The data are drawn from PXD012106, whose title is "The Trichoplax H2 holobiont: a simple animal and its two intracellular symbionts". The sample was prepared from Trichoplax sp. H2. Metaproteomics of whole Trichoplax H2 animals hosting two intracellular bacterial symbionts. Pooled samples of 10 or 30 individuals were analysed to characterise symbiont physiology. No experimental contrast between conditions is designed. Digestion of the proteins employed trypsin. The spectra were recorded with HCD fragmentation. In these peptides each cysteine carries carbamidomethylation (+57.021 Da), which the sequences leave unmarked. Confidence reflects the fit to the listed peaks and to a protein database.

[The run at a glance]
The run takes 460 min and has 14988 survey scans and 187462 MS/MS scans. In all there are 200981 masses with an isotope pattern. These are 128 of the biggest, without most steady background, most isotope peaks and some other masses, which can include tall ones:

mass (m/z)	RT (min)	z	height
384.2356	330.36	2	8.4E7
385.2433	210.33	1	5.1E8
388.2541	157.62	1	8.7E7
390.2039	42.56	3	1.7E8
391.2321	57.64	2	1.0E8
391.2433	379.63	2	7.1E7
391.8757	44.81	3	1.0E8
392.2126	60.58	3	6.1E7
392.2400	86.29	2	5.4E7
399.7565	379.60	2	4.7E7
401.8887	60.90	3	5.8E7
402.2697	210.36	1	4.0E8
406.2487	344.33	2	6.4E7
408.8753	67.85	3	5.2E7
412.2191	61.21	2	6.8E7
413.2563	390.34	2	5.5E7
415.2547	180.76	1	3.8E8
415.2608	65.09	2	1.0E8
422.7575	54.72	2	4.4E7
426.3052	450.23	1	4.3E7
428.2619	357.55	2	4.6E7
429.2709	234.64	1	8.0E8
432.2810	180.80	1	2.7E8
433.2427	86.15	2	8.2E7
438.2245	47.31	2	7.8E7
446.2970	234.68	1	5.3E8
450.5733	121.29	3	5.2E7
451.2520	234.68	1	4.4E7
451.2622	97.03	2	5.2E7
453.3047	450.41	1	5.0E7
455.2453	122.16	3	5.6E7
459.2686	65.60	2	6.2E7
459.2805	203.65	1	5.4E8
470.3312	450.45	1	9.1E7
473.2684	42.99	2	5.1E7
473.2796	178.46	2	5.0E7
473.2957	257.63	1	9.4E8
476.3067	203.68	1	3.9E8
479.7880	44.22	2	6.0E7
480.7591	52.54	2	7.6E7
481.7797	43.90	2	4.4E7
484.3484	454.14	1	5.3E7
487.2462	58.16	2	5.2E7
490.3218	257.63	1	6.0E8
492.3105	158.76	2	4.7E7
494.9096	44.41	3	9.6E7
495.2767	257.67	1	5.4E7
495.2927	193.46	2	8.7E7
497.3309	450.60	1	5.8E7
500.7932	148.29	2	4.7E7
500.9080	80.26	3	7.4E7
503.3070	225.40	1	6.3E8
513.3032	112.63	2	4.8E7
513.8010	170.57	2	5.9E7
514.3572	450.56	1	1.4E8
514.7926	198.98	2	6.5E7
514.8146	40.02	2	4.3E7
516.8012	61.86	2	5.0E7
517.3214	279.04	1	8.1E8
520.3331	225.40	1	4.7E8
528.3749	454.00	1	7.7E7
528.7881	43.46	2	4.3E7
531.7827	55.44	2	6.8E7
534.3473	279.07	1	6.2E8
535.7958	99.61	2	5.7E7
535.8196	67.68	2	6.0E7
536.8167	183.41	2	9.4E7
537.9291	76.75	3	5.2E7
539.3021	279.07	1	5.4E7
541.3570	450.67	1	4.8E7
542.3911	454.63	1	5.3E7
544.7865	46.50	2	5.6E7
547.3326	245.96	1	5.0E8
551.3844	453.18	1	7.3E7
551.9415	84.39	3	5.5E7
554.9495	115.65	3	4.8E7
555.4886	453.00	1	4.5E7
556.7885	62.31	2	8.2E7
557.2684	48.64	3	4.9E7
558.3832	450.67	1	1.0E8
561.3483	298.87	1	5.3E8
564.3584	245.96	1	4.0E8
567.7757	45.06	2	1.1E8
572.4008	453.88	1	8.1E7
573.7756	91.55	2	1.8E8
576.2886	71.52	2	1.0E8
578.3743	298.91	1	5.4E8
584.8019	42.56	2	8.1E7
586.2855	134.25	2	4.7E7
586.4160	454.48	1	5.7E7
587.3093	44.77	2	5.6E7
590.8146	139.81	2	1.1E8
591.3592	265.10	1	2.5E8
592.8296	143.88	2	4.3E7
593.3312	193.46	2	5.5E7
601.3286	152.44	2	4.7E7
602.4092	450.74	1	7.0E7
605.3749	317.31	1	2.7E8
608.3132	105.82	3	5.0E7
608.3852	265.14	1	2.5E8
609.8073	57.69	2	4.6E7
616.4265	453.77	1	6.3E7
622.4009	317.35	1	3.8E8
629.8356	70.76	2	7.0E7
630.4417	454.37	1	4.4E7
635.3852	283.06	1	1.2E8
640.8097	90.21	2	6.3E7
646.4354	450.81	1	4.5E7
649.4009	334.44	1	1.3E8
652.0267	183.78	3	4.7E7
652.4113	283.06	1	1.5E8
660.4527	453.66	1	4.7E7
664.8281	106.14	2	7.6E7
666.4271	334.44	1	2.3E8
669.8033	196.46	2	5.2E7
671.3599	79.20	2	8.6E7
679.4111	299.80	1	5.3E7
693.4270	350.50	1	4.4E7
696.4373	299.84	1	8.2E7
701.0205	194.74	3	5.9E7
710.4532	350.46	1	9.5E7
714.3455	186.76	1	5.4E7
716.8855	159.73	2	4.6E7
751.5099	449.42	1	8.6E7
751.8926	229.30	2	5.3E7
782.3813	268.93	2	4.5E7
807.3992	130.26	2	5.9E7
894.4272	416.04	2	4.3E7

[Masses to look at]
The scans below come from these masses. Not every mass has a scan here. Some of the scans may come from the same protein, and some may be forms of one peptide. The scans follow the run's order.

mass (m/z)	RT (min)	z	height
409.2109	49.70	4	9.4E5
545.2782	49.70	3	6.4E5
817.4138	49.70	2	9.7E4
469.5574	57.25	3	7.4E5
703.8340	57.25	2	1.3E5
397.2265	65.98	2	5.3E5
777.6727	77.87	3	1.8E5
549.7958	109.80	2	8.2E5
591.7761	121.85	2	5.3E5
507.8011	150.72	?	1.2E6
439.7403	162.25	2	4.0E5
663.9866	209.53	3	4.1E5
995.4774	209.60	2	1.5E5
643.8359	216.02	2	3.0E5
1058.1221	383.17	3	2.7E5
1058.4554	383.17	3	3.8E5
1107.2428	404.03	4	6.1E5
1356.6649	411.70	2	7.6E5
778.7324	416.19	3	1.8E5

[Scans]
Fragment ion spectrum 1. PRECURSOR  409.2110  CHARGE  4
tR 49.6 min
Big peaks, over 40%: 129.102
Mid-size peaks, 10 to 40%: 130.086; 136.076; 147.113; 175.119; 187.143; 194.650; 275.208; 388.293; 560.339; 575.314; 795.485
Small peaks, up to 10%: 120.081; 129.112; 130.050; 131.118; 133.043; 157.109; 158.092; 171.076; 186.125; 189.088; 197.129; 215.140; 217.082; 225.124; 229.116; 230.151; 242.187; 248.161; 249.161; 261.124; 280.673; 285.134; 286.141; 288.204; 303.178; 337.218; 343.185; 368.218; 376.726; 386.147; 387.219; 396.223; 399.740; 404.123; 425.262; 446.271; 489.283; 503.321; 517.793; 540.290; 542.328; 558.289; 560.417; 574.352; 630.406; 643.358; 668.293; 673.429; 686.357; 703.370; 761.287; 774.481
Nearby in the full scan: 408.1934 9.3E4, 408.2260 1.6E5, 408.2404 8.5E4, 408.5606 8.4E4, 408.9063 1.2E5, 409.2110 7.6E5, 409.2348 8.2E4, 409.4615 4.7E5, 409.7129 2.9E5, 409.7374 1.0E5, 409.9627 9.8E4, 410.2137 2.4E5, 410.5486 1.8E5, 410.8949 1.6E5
Proposed sequence: VKCNENDTIGDLKK
Assignment confidence: 0.99
Also possible: none
Interpreted peaks:
129.102 → y1-H2O
130.086 → y1-NH3
133.043 → imm. C(cam)
147.113 → y1
194.650 → y3^2+
275.208 → y2
280.673 → y5^2+
286.141 → internal-IGD
337.218 → y6^2+
388.293 → y3
404.123 → internal-CNE
503.321 → y4
542.328 → y5-H2O
558.289 → y10-NH3^2+
560.339 → y5
673.429 → y6
774.481 → y7

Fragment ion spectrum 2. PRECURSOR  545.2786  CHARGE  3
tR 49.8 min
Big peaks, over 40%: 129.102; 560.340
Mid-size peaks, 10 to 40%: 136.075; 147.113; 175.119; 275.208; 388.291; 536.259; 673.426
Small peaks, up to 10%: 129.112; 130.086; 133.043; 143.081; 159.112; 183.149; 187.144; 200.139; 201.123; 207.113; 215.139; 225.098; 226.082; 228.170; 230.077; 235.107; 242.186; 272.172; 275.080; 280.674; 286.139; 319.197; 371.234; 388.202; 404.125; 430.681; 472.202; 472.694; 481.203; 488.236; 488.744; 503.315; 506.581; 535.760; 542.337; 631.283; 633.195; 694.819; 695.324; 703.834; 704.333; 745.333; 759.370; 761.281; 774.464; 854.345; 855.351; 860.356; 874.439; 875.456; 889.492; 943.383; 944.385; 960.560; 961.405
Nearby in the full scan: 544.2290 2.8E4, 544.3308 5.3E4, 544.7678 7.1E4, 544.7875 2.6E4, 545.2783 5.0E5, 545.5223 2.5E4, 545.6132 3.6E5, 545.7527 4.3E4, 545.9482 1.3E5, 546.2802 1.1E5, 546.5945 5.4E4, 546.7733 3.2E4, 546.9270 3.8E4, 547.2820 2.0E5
The same neutral mass as scan 1, in a different charge state and at about the same time. The peaks in common include scan 1's y1, y2, y3, y4, y5, y5^2+, y6 and y7.
Proposed sequence: VKCNENDTIGDLKK
Assignment confidence: 0.99
Also possible: none
Interpreted peaks:
129.102 → y1-H2O
130.086 → y1-NH3
133.043 → imm. C(cam)
147.113 → y1
187.144 → internal-TI-CO
215.139 → internal-TI
228.170 → b2
230.077 → internal-ND
242.186 → internal-LK
275.080 → internal-CN
275.208 → y2
280.674 → y5^2+
286.139 → internal-IGD
388.202 → b3
388.291 → y3
404.125 → internal-CNE
430.681 → b7^2+
472.202 → b8-H2O^2+
472.694 → b8-NH3^2+
481.203 → b8^2+
503.315 → y4
542.337 → y5-H2O
560.340 → y5
631.283 → b5
673.426 → y6
694.819 → y12-H2O^2+
695.324 → y12-NH3^2+
703.834 → y12^2+
704.333 → y12^2+ isotope
745.333 → b6
759.370 → y13-NH3^2+
774.464 → y7
860.356 → b7
889.492 → y8
943.383 → b8-H2O
944.385 → b8-NH3
961.405 → b8

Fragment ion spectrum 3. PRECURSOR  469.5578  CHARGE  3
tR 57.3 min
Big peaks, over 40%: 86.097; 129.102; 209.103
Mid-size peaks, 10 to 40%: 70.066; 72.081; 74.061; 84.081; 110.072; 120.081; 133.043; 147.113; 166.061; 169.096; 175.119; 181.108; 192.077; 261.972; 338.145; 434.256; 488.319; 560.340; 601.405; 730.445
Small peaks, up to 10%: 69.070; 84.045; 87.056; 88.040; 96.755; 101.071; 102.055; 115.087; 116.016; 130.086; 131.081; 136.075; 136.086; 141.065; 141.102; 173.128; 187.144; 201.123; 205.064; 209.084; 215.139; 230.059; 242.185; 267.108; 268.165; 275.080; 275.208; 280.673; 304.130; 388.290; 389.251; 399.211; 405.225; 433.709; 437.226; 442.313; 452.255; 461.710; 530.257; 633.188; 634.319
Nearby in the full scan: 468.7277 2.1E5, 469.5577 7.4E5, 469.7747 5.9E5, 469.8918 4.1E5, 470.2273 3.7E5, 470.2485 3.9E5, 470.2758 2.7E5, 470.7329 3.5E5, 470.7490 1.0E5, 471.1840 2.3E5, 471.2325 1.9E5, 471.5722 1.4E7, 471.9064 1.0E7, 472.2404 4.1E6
Against scan 2, the neutral mass is about 227.16 Da lighter. The peaks in common include scan 2's y1, y2, y3, y5 and y5^2+. Moved by the same mass: that scan's b7 to 633.188 (b5 here).
Proposed sequence: CNENDTIGDLKK
Assignment confidence: 0.99
Also possible: none
Interpreted peaks:
74.061 → y1^2+
84.045 → imm. E-H2O
84.081 → imm. K-NH3
86.097 → imm. L/I
87.056 → imm. N
88.040 → imm. D
102.055 → imm. E
129.102 → y1-H2O
130.086 → y1-NH3
133.043 → a1
147.113 → y1
275.080 → b2
275.208 → y2
280.673 → y5^2+
388.290 → y3
560.340 → y5
633.188 → b5
Probably co-isolated: AHEIVLTR (2+, m/z 469.77): y1 175.119, b2 209.103, b3 338.145, y3 389.251, y4 488.319, y5 601.405, y6 730.445

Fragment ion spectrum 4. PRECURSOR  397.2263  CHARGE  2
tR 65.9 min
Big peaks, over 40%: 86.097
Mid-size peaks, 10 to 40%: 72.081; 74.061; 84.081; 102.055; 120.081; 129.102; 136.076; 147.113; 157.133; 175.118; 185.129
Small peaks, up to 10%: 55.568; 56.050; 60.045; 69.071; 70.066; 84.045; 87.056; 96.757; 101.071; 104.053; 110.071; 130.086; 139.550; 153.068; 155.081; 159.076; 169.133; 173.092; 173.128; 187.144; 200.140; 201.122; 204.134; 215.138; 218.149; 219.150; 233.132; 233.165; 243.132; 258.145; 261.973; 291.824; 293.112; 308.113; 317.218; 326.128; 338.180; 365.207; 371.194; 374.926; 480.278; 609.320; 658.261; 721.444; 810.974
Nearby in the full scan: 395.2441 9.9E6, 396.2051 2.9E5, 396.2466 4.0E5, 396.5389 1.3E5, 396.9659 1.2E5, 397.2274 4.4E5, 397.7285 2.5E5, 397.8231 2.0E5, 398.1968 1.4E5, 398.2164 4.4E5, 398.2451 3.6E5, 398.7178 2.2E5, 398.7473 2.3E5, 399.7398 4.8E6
Proposed sequence: ALEYVAK
Assignment confidence: 0.99
Also possible: none
Interpreted peaks:
72.081 → imm. V
84.045 → imm. E-H2O
84.081 → imm. K-NH3
86.097 → imm. L/I
102.055 → imm. E
129.102 → y1-H2O
130.086 → y1-NH3
136.076 → imm. Y
147.113 → y1
157.133 → a2
185.129 → b2
200.140 → y2-H2O
201.122 → y2-NH3
215.138 → internal-LE-CO
218.149 → y2
243.132 → internal-LE
293.112 → internal-EY
317.218 → y3
480.278 → y4
609.320 → y5

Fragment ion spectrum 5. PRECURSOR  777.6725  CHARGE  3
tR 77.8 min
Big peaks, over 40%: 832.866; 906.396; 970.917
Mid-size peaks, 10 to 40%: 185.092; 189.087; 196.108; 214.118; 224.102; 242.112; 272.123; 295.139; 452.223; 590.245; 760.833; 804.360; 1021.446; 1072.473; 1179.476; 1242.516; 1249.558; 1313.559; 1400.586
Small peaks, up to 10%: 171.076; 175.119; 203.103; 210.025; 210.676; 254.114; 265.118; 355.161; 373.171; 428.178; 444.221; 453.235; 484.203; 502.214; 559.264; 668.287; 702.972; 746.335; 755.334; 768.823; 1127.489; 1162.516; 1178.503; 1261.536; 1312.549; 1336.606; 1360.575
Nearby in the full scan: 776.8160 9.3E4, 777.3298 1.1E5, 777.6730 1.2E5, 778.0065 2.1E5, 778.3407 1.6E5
Proposed sequence: STTTEFGSGQRPPNCSGDYNR
Assignment confidence: 0.99
Also possible: none
Interpreted peaks:
171.076 → b2-H2O
175.119 → y1
185.092 → internal-TT-H2O
189.087 → b2
203.103 → internal-TT
272.123 → b3-H2O
373.171 → b4-H2O
452.223 → y3
502.214 → b5-H2O
590.245 → y10^2+
668.287 → y11^2+
760.833 → y13^2+
804.360 → y14^2+
832.866 → y15^2+
906.396 → y16^2+
970.917 → y17^2+
1021.446 → y18^2+
1179.476 → y10
1249.558 → b12

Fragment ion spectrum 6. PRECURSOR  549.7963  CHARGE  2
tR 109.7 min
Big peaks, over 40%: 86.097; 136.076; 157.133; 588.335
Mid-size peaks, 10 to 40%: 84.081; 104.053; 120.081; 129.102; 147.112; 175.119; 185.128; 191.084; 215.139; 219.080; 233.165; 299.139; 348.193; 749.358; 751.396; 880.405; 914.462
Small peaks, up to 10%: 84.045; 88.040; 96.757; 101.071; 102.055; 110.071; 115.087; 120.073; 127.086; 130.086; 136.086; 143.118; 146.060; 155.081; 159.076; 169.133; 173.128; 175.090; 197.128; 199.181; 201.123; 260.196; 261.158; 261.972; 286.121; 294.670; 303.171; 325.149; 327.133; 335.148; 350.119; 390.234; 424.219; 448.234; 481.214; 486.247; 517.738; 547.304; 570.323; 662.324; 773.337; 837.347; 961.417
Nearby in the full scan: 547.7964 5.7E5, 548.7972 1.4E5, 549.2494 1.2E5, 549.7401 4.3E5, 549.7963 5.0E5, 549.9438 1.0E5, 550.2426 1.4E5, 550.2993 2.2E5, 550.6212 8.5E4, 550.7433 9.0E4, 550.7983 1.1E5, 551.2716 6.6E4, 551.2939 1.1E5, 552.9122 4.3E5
Proposed sequence: AIYYPTGSVK
Assignment confidence: 0.99
Also possible: none
Interpreted peaks:
84.081 → imm. K-NH3
86.097 → imm. L/I
129.102 → y1-H2O
130.086 → y1-NH3
136.076 → imm. Y
147.112 → y1
157.133 → a2
159.076 → internal-TG
185.128 → b2
294.670 → y6^2+
299.139 → internal-YY-CO
327.133 → internal-YY
348.193 → b3
390.234 → y4
570.323 → y6-H2O
588.335 → y6
751.396 → y7
914.462 → y8
Probably co-isolated: M(ox)AMSDVLCR (2+, m/z 549.74): y1 175.119, b2 219.080, y2 335.148, b3 350.119, y3 448.234, y4 547.304, y5 662.324, y6 749.358, y7 880.405

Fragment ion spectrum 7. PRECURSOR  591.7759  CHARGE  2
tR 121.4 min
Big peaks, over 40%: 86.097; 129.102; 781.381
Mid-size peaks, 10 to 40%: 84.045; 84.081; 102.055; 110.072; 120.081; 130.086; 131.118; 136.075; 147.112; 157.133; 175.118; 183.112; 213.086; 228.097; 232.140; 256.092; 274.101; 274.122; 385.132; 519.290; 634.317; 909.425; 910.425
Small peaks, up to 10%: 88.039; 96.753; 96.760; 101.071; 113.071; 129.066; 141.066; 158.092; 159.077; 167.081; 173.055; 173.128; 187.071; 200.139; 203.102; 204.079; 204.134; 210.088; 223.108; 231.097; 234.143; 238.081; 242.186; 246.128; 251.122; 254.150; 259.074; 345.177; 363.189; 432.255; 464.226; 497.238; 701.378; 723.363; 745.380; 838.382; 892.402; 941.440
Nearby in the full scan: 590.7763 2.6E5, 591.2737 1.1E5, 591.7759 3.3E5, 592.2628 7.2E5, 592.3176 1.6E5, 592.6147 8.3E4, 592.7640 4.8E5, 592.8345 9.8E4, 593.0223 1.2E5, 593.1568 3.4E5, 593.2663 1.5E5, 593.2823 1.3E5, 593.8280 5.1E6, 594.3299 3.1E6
Proposed sequence: LCADFNVESK
Assignment confidence: 0.99
Also possible: none
Interpreted peaks:
84.045 → imm. E-H2O
84.081 → imm. K-NH3
86.097 → imm. L/I
88.039 → imm. D
102.055 → imm. E
120.081 → imm. F
129.102 → y1-H2O
130.086 → y1-NH3
147.112 → y1
234.143 → y2
246.128 → a2
274.122 → b2
345.177 → y3-H2O
363.189 → y3
723.363 → y6
838.382 → y7
892.402 → y8-NH3
909.425 → y8
Probably co-isolated: DGTEFDSSIGR (2+, m/z 592.26): b2 173.055, y1 175.118, y2 232.140, b3 274.101, y4 432.255, y5 519.290, y6 634.317, y7 781.381, y8 910.425

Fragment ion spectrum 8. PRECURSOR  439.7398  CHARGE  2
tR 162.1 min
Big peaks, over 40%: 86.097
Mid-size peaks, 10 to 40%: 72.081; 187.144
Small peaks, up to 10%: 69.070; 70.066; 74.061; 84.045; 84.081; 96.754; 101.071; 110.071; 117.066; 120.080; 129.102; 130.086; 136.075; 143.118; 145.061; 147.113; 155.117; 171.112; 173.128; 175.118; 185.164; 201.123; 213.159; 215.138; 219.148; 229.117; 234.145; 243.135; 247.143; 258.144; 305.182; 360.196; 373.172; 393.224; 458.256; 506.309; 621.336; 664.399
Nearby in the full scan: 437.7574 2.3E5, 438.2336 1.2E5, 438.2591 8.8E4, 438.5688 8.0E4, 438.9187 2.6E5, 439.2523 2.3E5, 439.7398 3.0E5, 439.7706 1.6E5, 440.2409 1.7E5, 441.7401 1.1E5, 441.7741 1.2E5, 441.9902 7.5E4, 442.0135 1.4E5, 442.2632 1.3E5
Proposed sequence: SGIDIAFR
Assignment confidence: 0.99
Also possible: none
Interpreted peaks:
86.097 → imm. L/I
117.066 → a2
120.080 → imm. F
143.118 → internal-GI-CO
145.061 → b2
171.112 → internal-GI
175.118 → y1
201.123 → internal-ID-CO
229.117 → internal-ID
258.144 → b3
373.172 → b4
393.224 → y3
506.309 → y4
621.336 → y5

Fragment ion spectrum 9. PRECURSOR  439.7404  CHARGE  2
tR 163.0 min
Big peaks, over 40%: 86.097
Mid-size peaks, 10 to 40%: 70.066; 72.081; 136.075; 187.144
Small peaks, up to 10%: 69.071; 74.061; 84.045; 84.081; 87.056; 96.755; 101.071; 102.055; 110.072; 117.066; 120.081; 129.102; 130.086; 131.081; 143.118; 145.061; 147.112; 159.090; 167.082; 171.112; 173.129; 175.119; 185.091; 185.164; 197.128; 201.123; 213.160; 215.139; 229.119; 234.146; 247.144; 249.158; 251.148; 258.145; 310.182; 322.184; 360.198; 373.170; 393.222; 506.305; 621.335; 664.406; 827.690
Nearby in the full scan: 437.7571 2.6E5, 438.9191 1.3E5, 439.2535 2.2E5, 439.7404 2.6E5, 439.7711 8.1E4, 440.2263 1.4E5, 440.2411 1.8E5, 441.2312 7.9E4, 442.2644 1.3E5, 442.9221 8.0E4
Same precursor as scan 8. The peaks in common include that scan's b2, b3, b4, y1, y3, y4 and y5.
Proposed sequence: SGIDIAFR
Assignment confidence: 0.99
Also possible: none
Interpreted peaks:
86.097 → imm. L/I
117.066 → a2
120.081 → imm. F
143.118 → internal-GI-CO
145.061 → b2
171.112 → internal-GI
175.119 → y1
201.123 → internal-ID-CO
229.119 → internal-ID
258.145 → b3
322.184 → y2
373.170 → b4
393.222 → y3
506.305 → y4
621.335 → y5

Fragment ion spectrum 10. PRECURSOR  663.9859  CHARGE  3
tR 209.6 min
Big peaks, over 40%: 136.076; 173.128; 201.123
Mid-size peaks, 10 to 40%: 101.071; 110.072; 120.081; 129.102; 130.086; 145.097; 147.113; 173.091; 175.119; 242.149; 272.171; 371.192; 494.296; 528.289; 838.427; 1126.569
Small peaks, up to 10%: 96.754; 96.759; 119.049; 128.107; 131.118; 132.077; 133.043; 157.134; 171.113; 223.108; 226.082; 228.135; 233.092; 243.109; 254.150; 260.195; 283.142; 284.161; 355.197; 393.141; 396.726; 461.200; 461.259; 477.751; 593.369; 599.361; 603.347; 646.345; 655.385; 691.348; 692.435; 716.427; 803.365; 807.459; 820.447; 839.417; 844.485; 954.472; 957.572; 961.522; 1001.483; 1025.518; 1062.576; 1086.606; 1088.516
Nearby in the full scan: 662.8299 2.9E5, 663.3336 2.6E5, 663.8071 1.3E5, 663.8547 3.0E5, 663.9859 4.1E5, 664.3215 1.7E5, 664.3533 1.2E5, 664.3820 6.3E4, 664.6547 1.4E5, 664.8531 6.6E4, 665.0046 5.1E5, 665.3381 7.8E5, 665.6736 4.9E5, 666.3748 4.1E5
Proposed sequence: NQPYTGAAVSYFYPQQR
Assignment confidence: 0.99
Also possible: none
Interpreted peaks:
101.071 → imm. Q
120.081 → imm. F
136.076 → imm. Y
175.119 → y1
226.082 → b2-NH3
242.149 → internal-AAV
243.109 → b2
528.289 → y4
691.348 → y5
803.365 → b8
838.427 → y6
1001.483 → y7
1088.516 → y8
Probably co-isolated: TVTAM(ox)DVVYALK (2+, m/z 663.85): y1 147.113, b2 201.123, y2 260.195, y4 494.296, y5 593.369, y6 692.435, y7 807.459

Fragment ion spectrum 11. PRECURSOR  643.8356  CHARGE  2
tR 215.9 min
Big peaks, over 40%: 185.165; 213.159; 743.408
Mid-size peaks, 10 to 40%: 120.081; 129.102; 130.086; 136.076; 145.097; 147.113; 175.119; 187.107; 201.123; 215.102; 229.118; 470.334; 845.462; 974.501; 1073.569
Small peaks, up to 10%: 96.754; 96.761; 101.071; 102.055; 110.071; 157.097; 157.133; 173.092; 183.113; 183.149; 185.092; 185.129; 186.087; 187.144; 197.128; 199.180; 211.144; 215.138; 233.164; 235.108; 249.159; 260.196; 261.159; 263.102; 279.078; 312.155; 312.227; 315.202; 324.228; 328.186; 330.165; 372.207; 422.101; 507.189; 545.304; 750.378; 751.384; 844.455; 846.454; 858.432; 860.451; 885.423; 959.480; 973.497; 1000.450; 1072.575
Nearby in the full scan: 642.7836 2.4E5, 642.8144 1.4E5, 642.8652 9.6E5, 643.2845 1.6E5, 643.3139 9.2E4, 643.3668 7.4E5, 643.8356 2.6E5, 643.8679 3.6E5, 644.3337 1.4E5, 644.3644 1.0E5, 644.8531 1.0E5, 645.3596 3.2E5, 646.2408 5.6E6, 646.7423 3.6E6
Proposed sequence: DVLTDPPFSPAK
Assignment confidence: 0.99
Also possible: none
Interpreted peaks:
120.081 → imm. F
129.102 → y1-H2O
130.086 → y1-NH3
147.113 → y1
187.107 → a2
201.123 → y2-NH3
215.102 → b2
312.155 → internal-LTD-H2O
315.202 → y3
328.186 → b3
330.165 → internal-LTD
372.207 → y7^2+
743.408 → y7
858.432 → y8
959.480 → y9
1072.575 → y10
Probably co-isolated: VIVEDCVPILK (2+, m/z 642.87): b2 213.159, y2 260.196, b3 312.227, y4 470.334, y7 844.455, y8 973.497

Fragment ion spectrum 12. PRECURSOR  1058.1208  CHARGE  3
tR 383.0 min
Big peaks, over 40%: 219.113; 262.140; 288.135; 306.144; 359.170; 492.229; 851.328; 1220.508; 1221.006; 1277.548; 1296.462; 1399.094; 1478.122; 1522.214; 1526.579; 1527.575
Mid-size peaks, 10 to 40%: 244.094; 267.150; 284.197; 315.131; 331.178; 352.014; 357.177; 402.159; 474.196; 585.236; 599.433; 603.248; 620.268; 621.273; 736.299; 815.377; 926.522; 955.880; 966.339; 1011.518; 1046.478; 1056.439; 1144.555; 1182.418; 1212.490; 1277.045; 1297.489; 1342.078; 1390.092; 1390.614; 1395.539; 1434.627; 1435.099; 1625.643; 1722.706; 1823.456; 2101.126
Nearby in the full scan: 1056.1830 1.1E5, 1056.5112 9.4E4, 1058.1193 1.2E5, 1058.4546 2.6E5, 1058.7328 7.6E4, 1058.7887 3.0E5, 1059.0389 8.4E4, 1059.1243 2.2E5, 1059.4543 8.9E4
Proposed sequence: FASANEISELSNHFVMVNSEDDDETEDK
Assignment confidence: 0.99
Also possible: none
Interpreted peaks:
219.113 → b2
244.094 → internal-NE
262.140 → y2
288.135 → b3-H2O
306.144 → b3
315.131 → internal-ANE
357.177 → internal-NEI
359.170 → b4-H2O
402.159 → internal-SANE
474.196 → b5-NH3
492.229 → y4
603.248 → b6-NH3
620.268 → b6
621.273 → y5
736.299 → y6
815.377 → b15-NH3^2+
851.328 → y7
1182.418 → y10
1220.508 → y21^2+
1221.006 → y21^2+ isotope
1277.045 → y22^2+
1277.548 → y22^2+ isotope
1296.462 → y11
1390.092 → y24-NH3^2+
1395.539 → y12
1526.579 → y13
1527.575 → y13 isotope
1625.643 → y14

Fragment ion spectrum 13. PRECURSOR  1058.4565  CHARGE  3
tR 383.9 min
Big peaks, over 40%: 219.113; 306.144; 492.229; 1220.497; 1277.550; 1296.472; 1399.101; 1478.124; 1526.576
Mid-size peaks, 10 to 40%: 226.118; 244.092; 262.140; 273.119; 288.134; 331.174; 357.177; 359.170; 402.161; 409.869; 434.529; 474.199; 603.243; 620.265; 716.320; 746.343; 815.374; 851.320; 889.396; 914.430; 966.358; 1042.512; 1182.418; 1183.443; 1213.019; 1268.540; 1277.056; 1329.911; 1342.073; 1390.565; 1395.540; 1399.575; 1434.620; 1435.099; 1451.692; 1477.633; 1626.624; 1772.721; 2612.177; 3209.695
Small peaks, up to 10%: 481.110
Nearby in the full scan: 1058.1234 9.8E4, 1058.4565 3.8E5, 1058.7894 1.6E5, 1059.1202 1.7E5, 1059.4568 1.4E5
Proposed sequence: FASANEISELSNHFVMVNSEDDDETEDK isolated at M+1
Assignment confidence: 0.85
Also possible: none
Interpreted peaks:
219.113 → b2
244.092 → internal-NE
262.140 → y2
273.119 → internal-SAN
288.134 → b3-H2O
306.144 → b3
357.177 → internal-NEI
359.170 → b4-H2O
402.161 → internal-SANE
474.199 → b5-NH3
492.229 → y4
603.243 → b6-NH3
620.265 → b6
716.320 → b7-NH3
815.374 → b15-NH3^2+
851.320 → y7
966.358 → y8
1182.418 → y10
1220.497 → y21^2+
1268.540 → y22-NH3^2+
1277.056 → y22^2+
1277.550 → y22^2+ isotope
1296.472 → y11
1395.540 → y12
1477.633 → y26^2+
1478.124 → y26^2+ isotope
1526.576 → y13
1772.721 → y15

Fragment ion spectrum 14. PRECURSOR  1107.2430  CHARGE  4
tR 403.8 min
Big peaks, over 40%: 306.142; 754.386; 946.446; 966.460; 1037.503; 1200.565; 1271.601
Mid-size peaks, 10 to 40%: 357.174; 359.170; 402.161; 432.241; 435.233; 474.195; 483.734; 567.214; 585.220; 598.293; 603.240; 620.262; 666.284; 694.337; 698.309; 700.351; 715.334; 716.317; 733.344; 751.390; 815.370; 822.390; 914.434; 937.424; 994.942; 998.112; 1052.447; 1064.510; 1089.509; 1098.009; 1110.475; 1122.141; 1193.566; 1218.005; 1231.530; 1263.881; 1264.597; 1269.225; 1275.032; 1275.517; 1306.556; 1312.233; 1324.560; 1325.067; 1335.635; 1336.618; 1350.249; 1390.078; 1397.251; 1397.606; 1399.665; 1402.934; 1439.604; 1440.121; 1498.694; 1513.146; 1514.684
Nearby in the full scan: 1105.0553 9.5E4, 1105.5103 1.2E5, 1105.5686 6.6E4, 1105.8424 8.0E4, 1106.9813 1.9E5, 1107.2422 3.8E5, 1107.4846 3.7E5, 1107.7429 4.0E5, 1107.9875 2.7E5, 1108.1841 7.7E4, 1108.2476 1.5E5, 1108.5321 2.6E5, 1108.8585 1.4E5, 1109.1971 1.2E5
Proposed sequence: FASANEISELSNHFVMVNSEDDDETEDKAYAPDGVYYPR isolated at M+1
Assignment confidence: 0.95
Also possible: none
Interpreted peaks:
306.142 → b3
357.174 → internal-NEI
359.170 → b4-H2O
402.161 → internal-SANE
435.233 → y3
474.195 → b5-NH3
483.734 → y8^2+
598.293 → y4
603.240 → b6-NH3
620.262 → b6
700.351 → y12^2+
715.334 → b7-H2O
716.317 → b7-NH3
733.344 → b7
754.386 → y6
815.370 → b15-NH3^2+
822.390 → y14^2+
937.424 → y16^2+
966.460 → y8
994.942 → y17^2+
1037.503 → y9
1052.447 → y18^2+
1200.565 → y10
1218.005 → y21^2+
1231.530 → y32^3+
1269.225 → y33^3+
1271.601 → y11
1275.032 → y22^2+
1312.233 → y34^3+
1324.560 → y23^2+
1325.067 → y23^2+ isotope
1350.249 → y35^3+
1390.078 → y24^2+
1402.934 → y37^3+
1439.604 → y25^2+
1513.146 → y26^2+

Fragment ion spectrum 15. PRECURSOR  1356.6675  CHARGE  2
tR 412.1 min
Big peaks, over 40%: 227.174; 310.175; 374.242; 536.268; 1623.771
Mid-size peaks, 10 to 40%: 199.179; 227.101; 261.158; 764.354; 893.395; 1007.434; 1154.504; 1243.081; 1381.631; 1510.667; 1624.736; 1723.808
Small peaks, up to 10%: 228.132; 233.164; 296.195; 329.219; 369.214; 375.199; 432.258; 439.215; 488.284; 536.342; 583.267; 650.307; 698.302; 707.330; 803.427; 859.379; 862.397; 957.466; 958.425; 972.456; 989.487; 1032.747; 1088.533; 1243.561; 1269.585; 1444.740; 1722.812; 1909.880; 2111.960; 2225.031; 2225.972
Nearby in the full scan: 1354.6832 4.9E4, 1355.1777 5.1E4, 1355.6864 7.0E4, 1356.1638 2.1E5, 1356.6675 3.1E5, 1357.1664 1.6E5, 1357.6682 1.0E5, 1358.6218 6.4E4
Proposed sequence: ILFLNSDGEVLENIFNEGGNPEYK isolated at M+1
Assignment confidence: 0.99
Also possible: none
Interpreted peaks:
199.179 → a2
227.101 → internal-PE
227.174 → b2
228.132 → internal-LN
233.164 → internal-LF-CO
261.158 → internal-LF
310.175 → y2
374.242 → b3
375.199 → internal-FLN
439.215 → y3
488.284 → internal-LFLN
536.268 → y4
650.307 → y5
707.330 → y6
764.354 → y7
803.427 → b7
893.395 → y8
972.456 → b9-NH3
989.487 → b9
1007.434 → y9
1154.504 → y10
1243.081 → y22^2+
1381.631 → y12
1444.740 → b13
1510.667 → y13
1623.771 → y14
1722.812 → y15
1723.808 → y15 isotope

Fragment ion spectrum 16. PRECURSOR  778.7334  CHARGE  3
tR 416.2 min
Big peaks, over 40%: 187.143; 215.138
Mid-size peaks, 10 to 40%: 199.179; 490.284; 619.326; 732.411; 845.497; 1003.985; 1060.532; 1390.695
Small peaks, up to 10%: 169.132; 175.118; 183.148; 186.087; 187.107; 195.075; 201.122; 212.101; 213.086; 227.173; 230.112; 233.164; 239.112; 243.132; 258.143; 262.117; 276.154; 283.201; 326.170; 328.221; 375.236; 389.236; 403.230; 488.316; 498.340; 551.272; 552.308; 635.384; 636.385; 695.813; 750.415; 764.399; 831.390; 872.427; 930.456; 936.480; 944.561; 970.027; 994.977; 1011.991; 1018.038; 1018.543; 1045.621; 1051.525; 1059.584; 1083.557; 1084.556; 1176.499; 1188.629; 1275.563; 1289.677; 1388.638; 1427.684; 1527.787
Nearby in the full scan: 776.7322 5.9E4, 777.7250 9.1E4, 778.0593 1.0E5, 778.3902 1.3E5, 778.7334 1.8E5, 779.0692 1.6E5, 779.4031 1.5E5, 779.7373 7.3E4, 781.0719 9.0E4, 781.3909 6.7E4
Proposed sequence: TLLFNMSHTTEDVLLETLEK
Assignment confidence: 0.99
Also possible: none
Interpreted peaks:
187.143 → a2
199.179 → internal-LL-CO
215.138 → b2
227.173 → internal-LL
239.112 → internal-HT
243.132 → internal-LE
258.143 → y2-H2O
262.117 → internal-FN
276.154 → y2
328.221 → b3
389.236 → y3
490.284 → y4
619.326 → y5
695.813 → b12^2+
732.411 → y6
764.399 → y13^2+
845.497 → y7
930.456 → y16^2+
944.561 → y8
994.977 → y17-H2O^2+
1003.985 → y17^2+
1051.525 → y18-H2O^2+
1059.584 → y9
1060.532 → y18^2+
1188.629 → y10
1289.677 → y11
1527.787 → y13

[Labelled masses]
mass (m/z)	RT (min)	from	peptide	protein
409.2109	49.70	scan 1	VKCNENDTIGDLKK	Ubiquitin-like protein 5 (B3RZM8)
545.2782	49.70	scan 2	VKCNENDTIGDLKK	Ubiquitin-like protein 5 (B3RZM8)
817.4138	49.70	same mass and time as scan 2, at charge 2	VKCNENDTIGDLKK	Ubiquitin-like protein 5 (B3RZM8)
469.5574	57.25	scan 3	CNENDTIGDLKK	Ubiquitin-like protein 5 (B3RZM8)
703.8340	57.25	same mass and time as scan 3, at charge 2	CNENDTIGDLKK	Ubiquitin-like protein 5 (B3RZM8)
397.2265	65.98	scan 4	ALEYVAK	Amine oxidase domain-containing protein (B3RTE0)
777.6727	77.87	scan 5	STTTEFGSGQRPPNCSGDYNR	Afadin (B3RXP4)
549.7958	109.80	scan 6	AIYYPTGSVK	Amine oxidase domain-containing protein (B3RTE0)
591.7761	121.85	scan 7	LCADFNVESK	Amine oxidase domain-containing protein (B3RTE0)
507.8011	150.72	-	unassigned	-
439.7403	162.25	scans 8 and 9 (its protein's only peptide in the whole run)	SGIDIAFR	EF-hand domain-containing protein (B3RWH9) (rests on one peptide)
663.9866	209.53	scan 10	NQPYTGAAVSYFYPQQR	Amine oxidase domain-containing protein (B3RTE0)
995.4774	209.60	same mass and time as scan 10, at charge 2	NQPYTGAAVSYFYPQQR	Amine oxidase domain-containing protein (B3RTE0)
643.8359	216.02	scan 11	DVLTDPPFSPAK	Amine oxidase domain-containing protein (B3RTE0)
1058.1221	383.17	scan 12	FASANEISELSNHFVMVNSEDDDETEDK	Thioredoxin domain-containing protein 12 (B3S4Y8)
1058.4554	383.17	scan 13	FASANEISELSNHFVMVNSEDDDETEDK isolated at M+1	Thioredoxin domain-containing protein 12 (B3S4Y8)
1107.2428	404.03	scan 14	FASANEISELSNHFVMVNSEDDDETEDKAYAPDGVYYPR isolated at M+1	Thioredoxin domain-containing protein 12 (B3S4Y8)
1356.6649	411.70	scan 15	ILFLNSDGEVLENIFNEGGNPEYK isolated at M+1	Thioredoxin domain-containing protein 12 (B3S4Y8)
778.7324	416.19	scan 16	TLLFNMSHTTEDVLLETLEK	Afadin (B3RXP4)

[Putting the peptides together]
- Scans 1, 2 and 3: 2 peptides of Ubiquitin-like protein 5 (TRIADDRAFT_26397, B3RZM8, Trichoplax adhaerens). These scans cover residues 16-29 of its 73 residues.
- Scans 4, 6, 7, 10 and 11: 5 peptides of Amine oxidase domain-containing protein (TRIADDRAFT_54930, B3RTE0, Trichoplax adhaerens). These scans cover residues 242-251, 424-435, 489-498, 530-536 and 556-572 of its 937 residues.
- Scans 5 and 16: 2 peptides of Afadin (TRIADDRAFT_170, B3RXP4, Trichoplax adhaerens). These scans cover residues 254-273 and 388-408 of its 961 residues.
- Scans 12, 13, 14 and 15: 3 peptides of Thioredoxin domain-containing protein 12 (TRIADDRAFT_59397, B3S4Y8, Trichoplax adhaerens). These scans cover residues 33-95 of its 107 residues.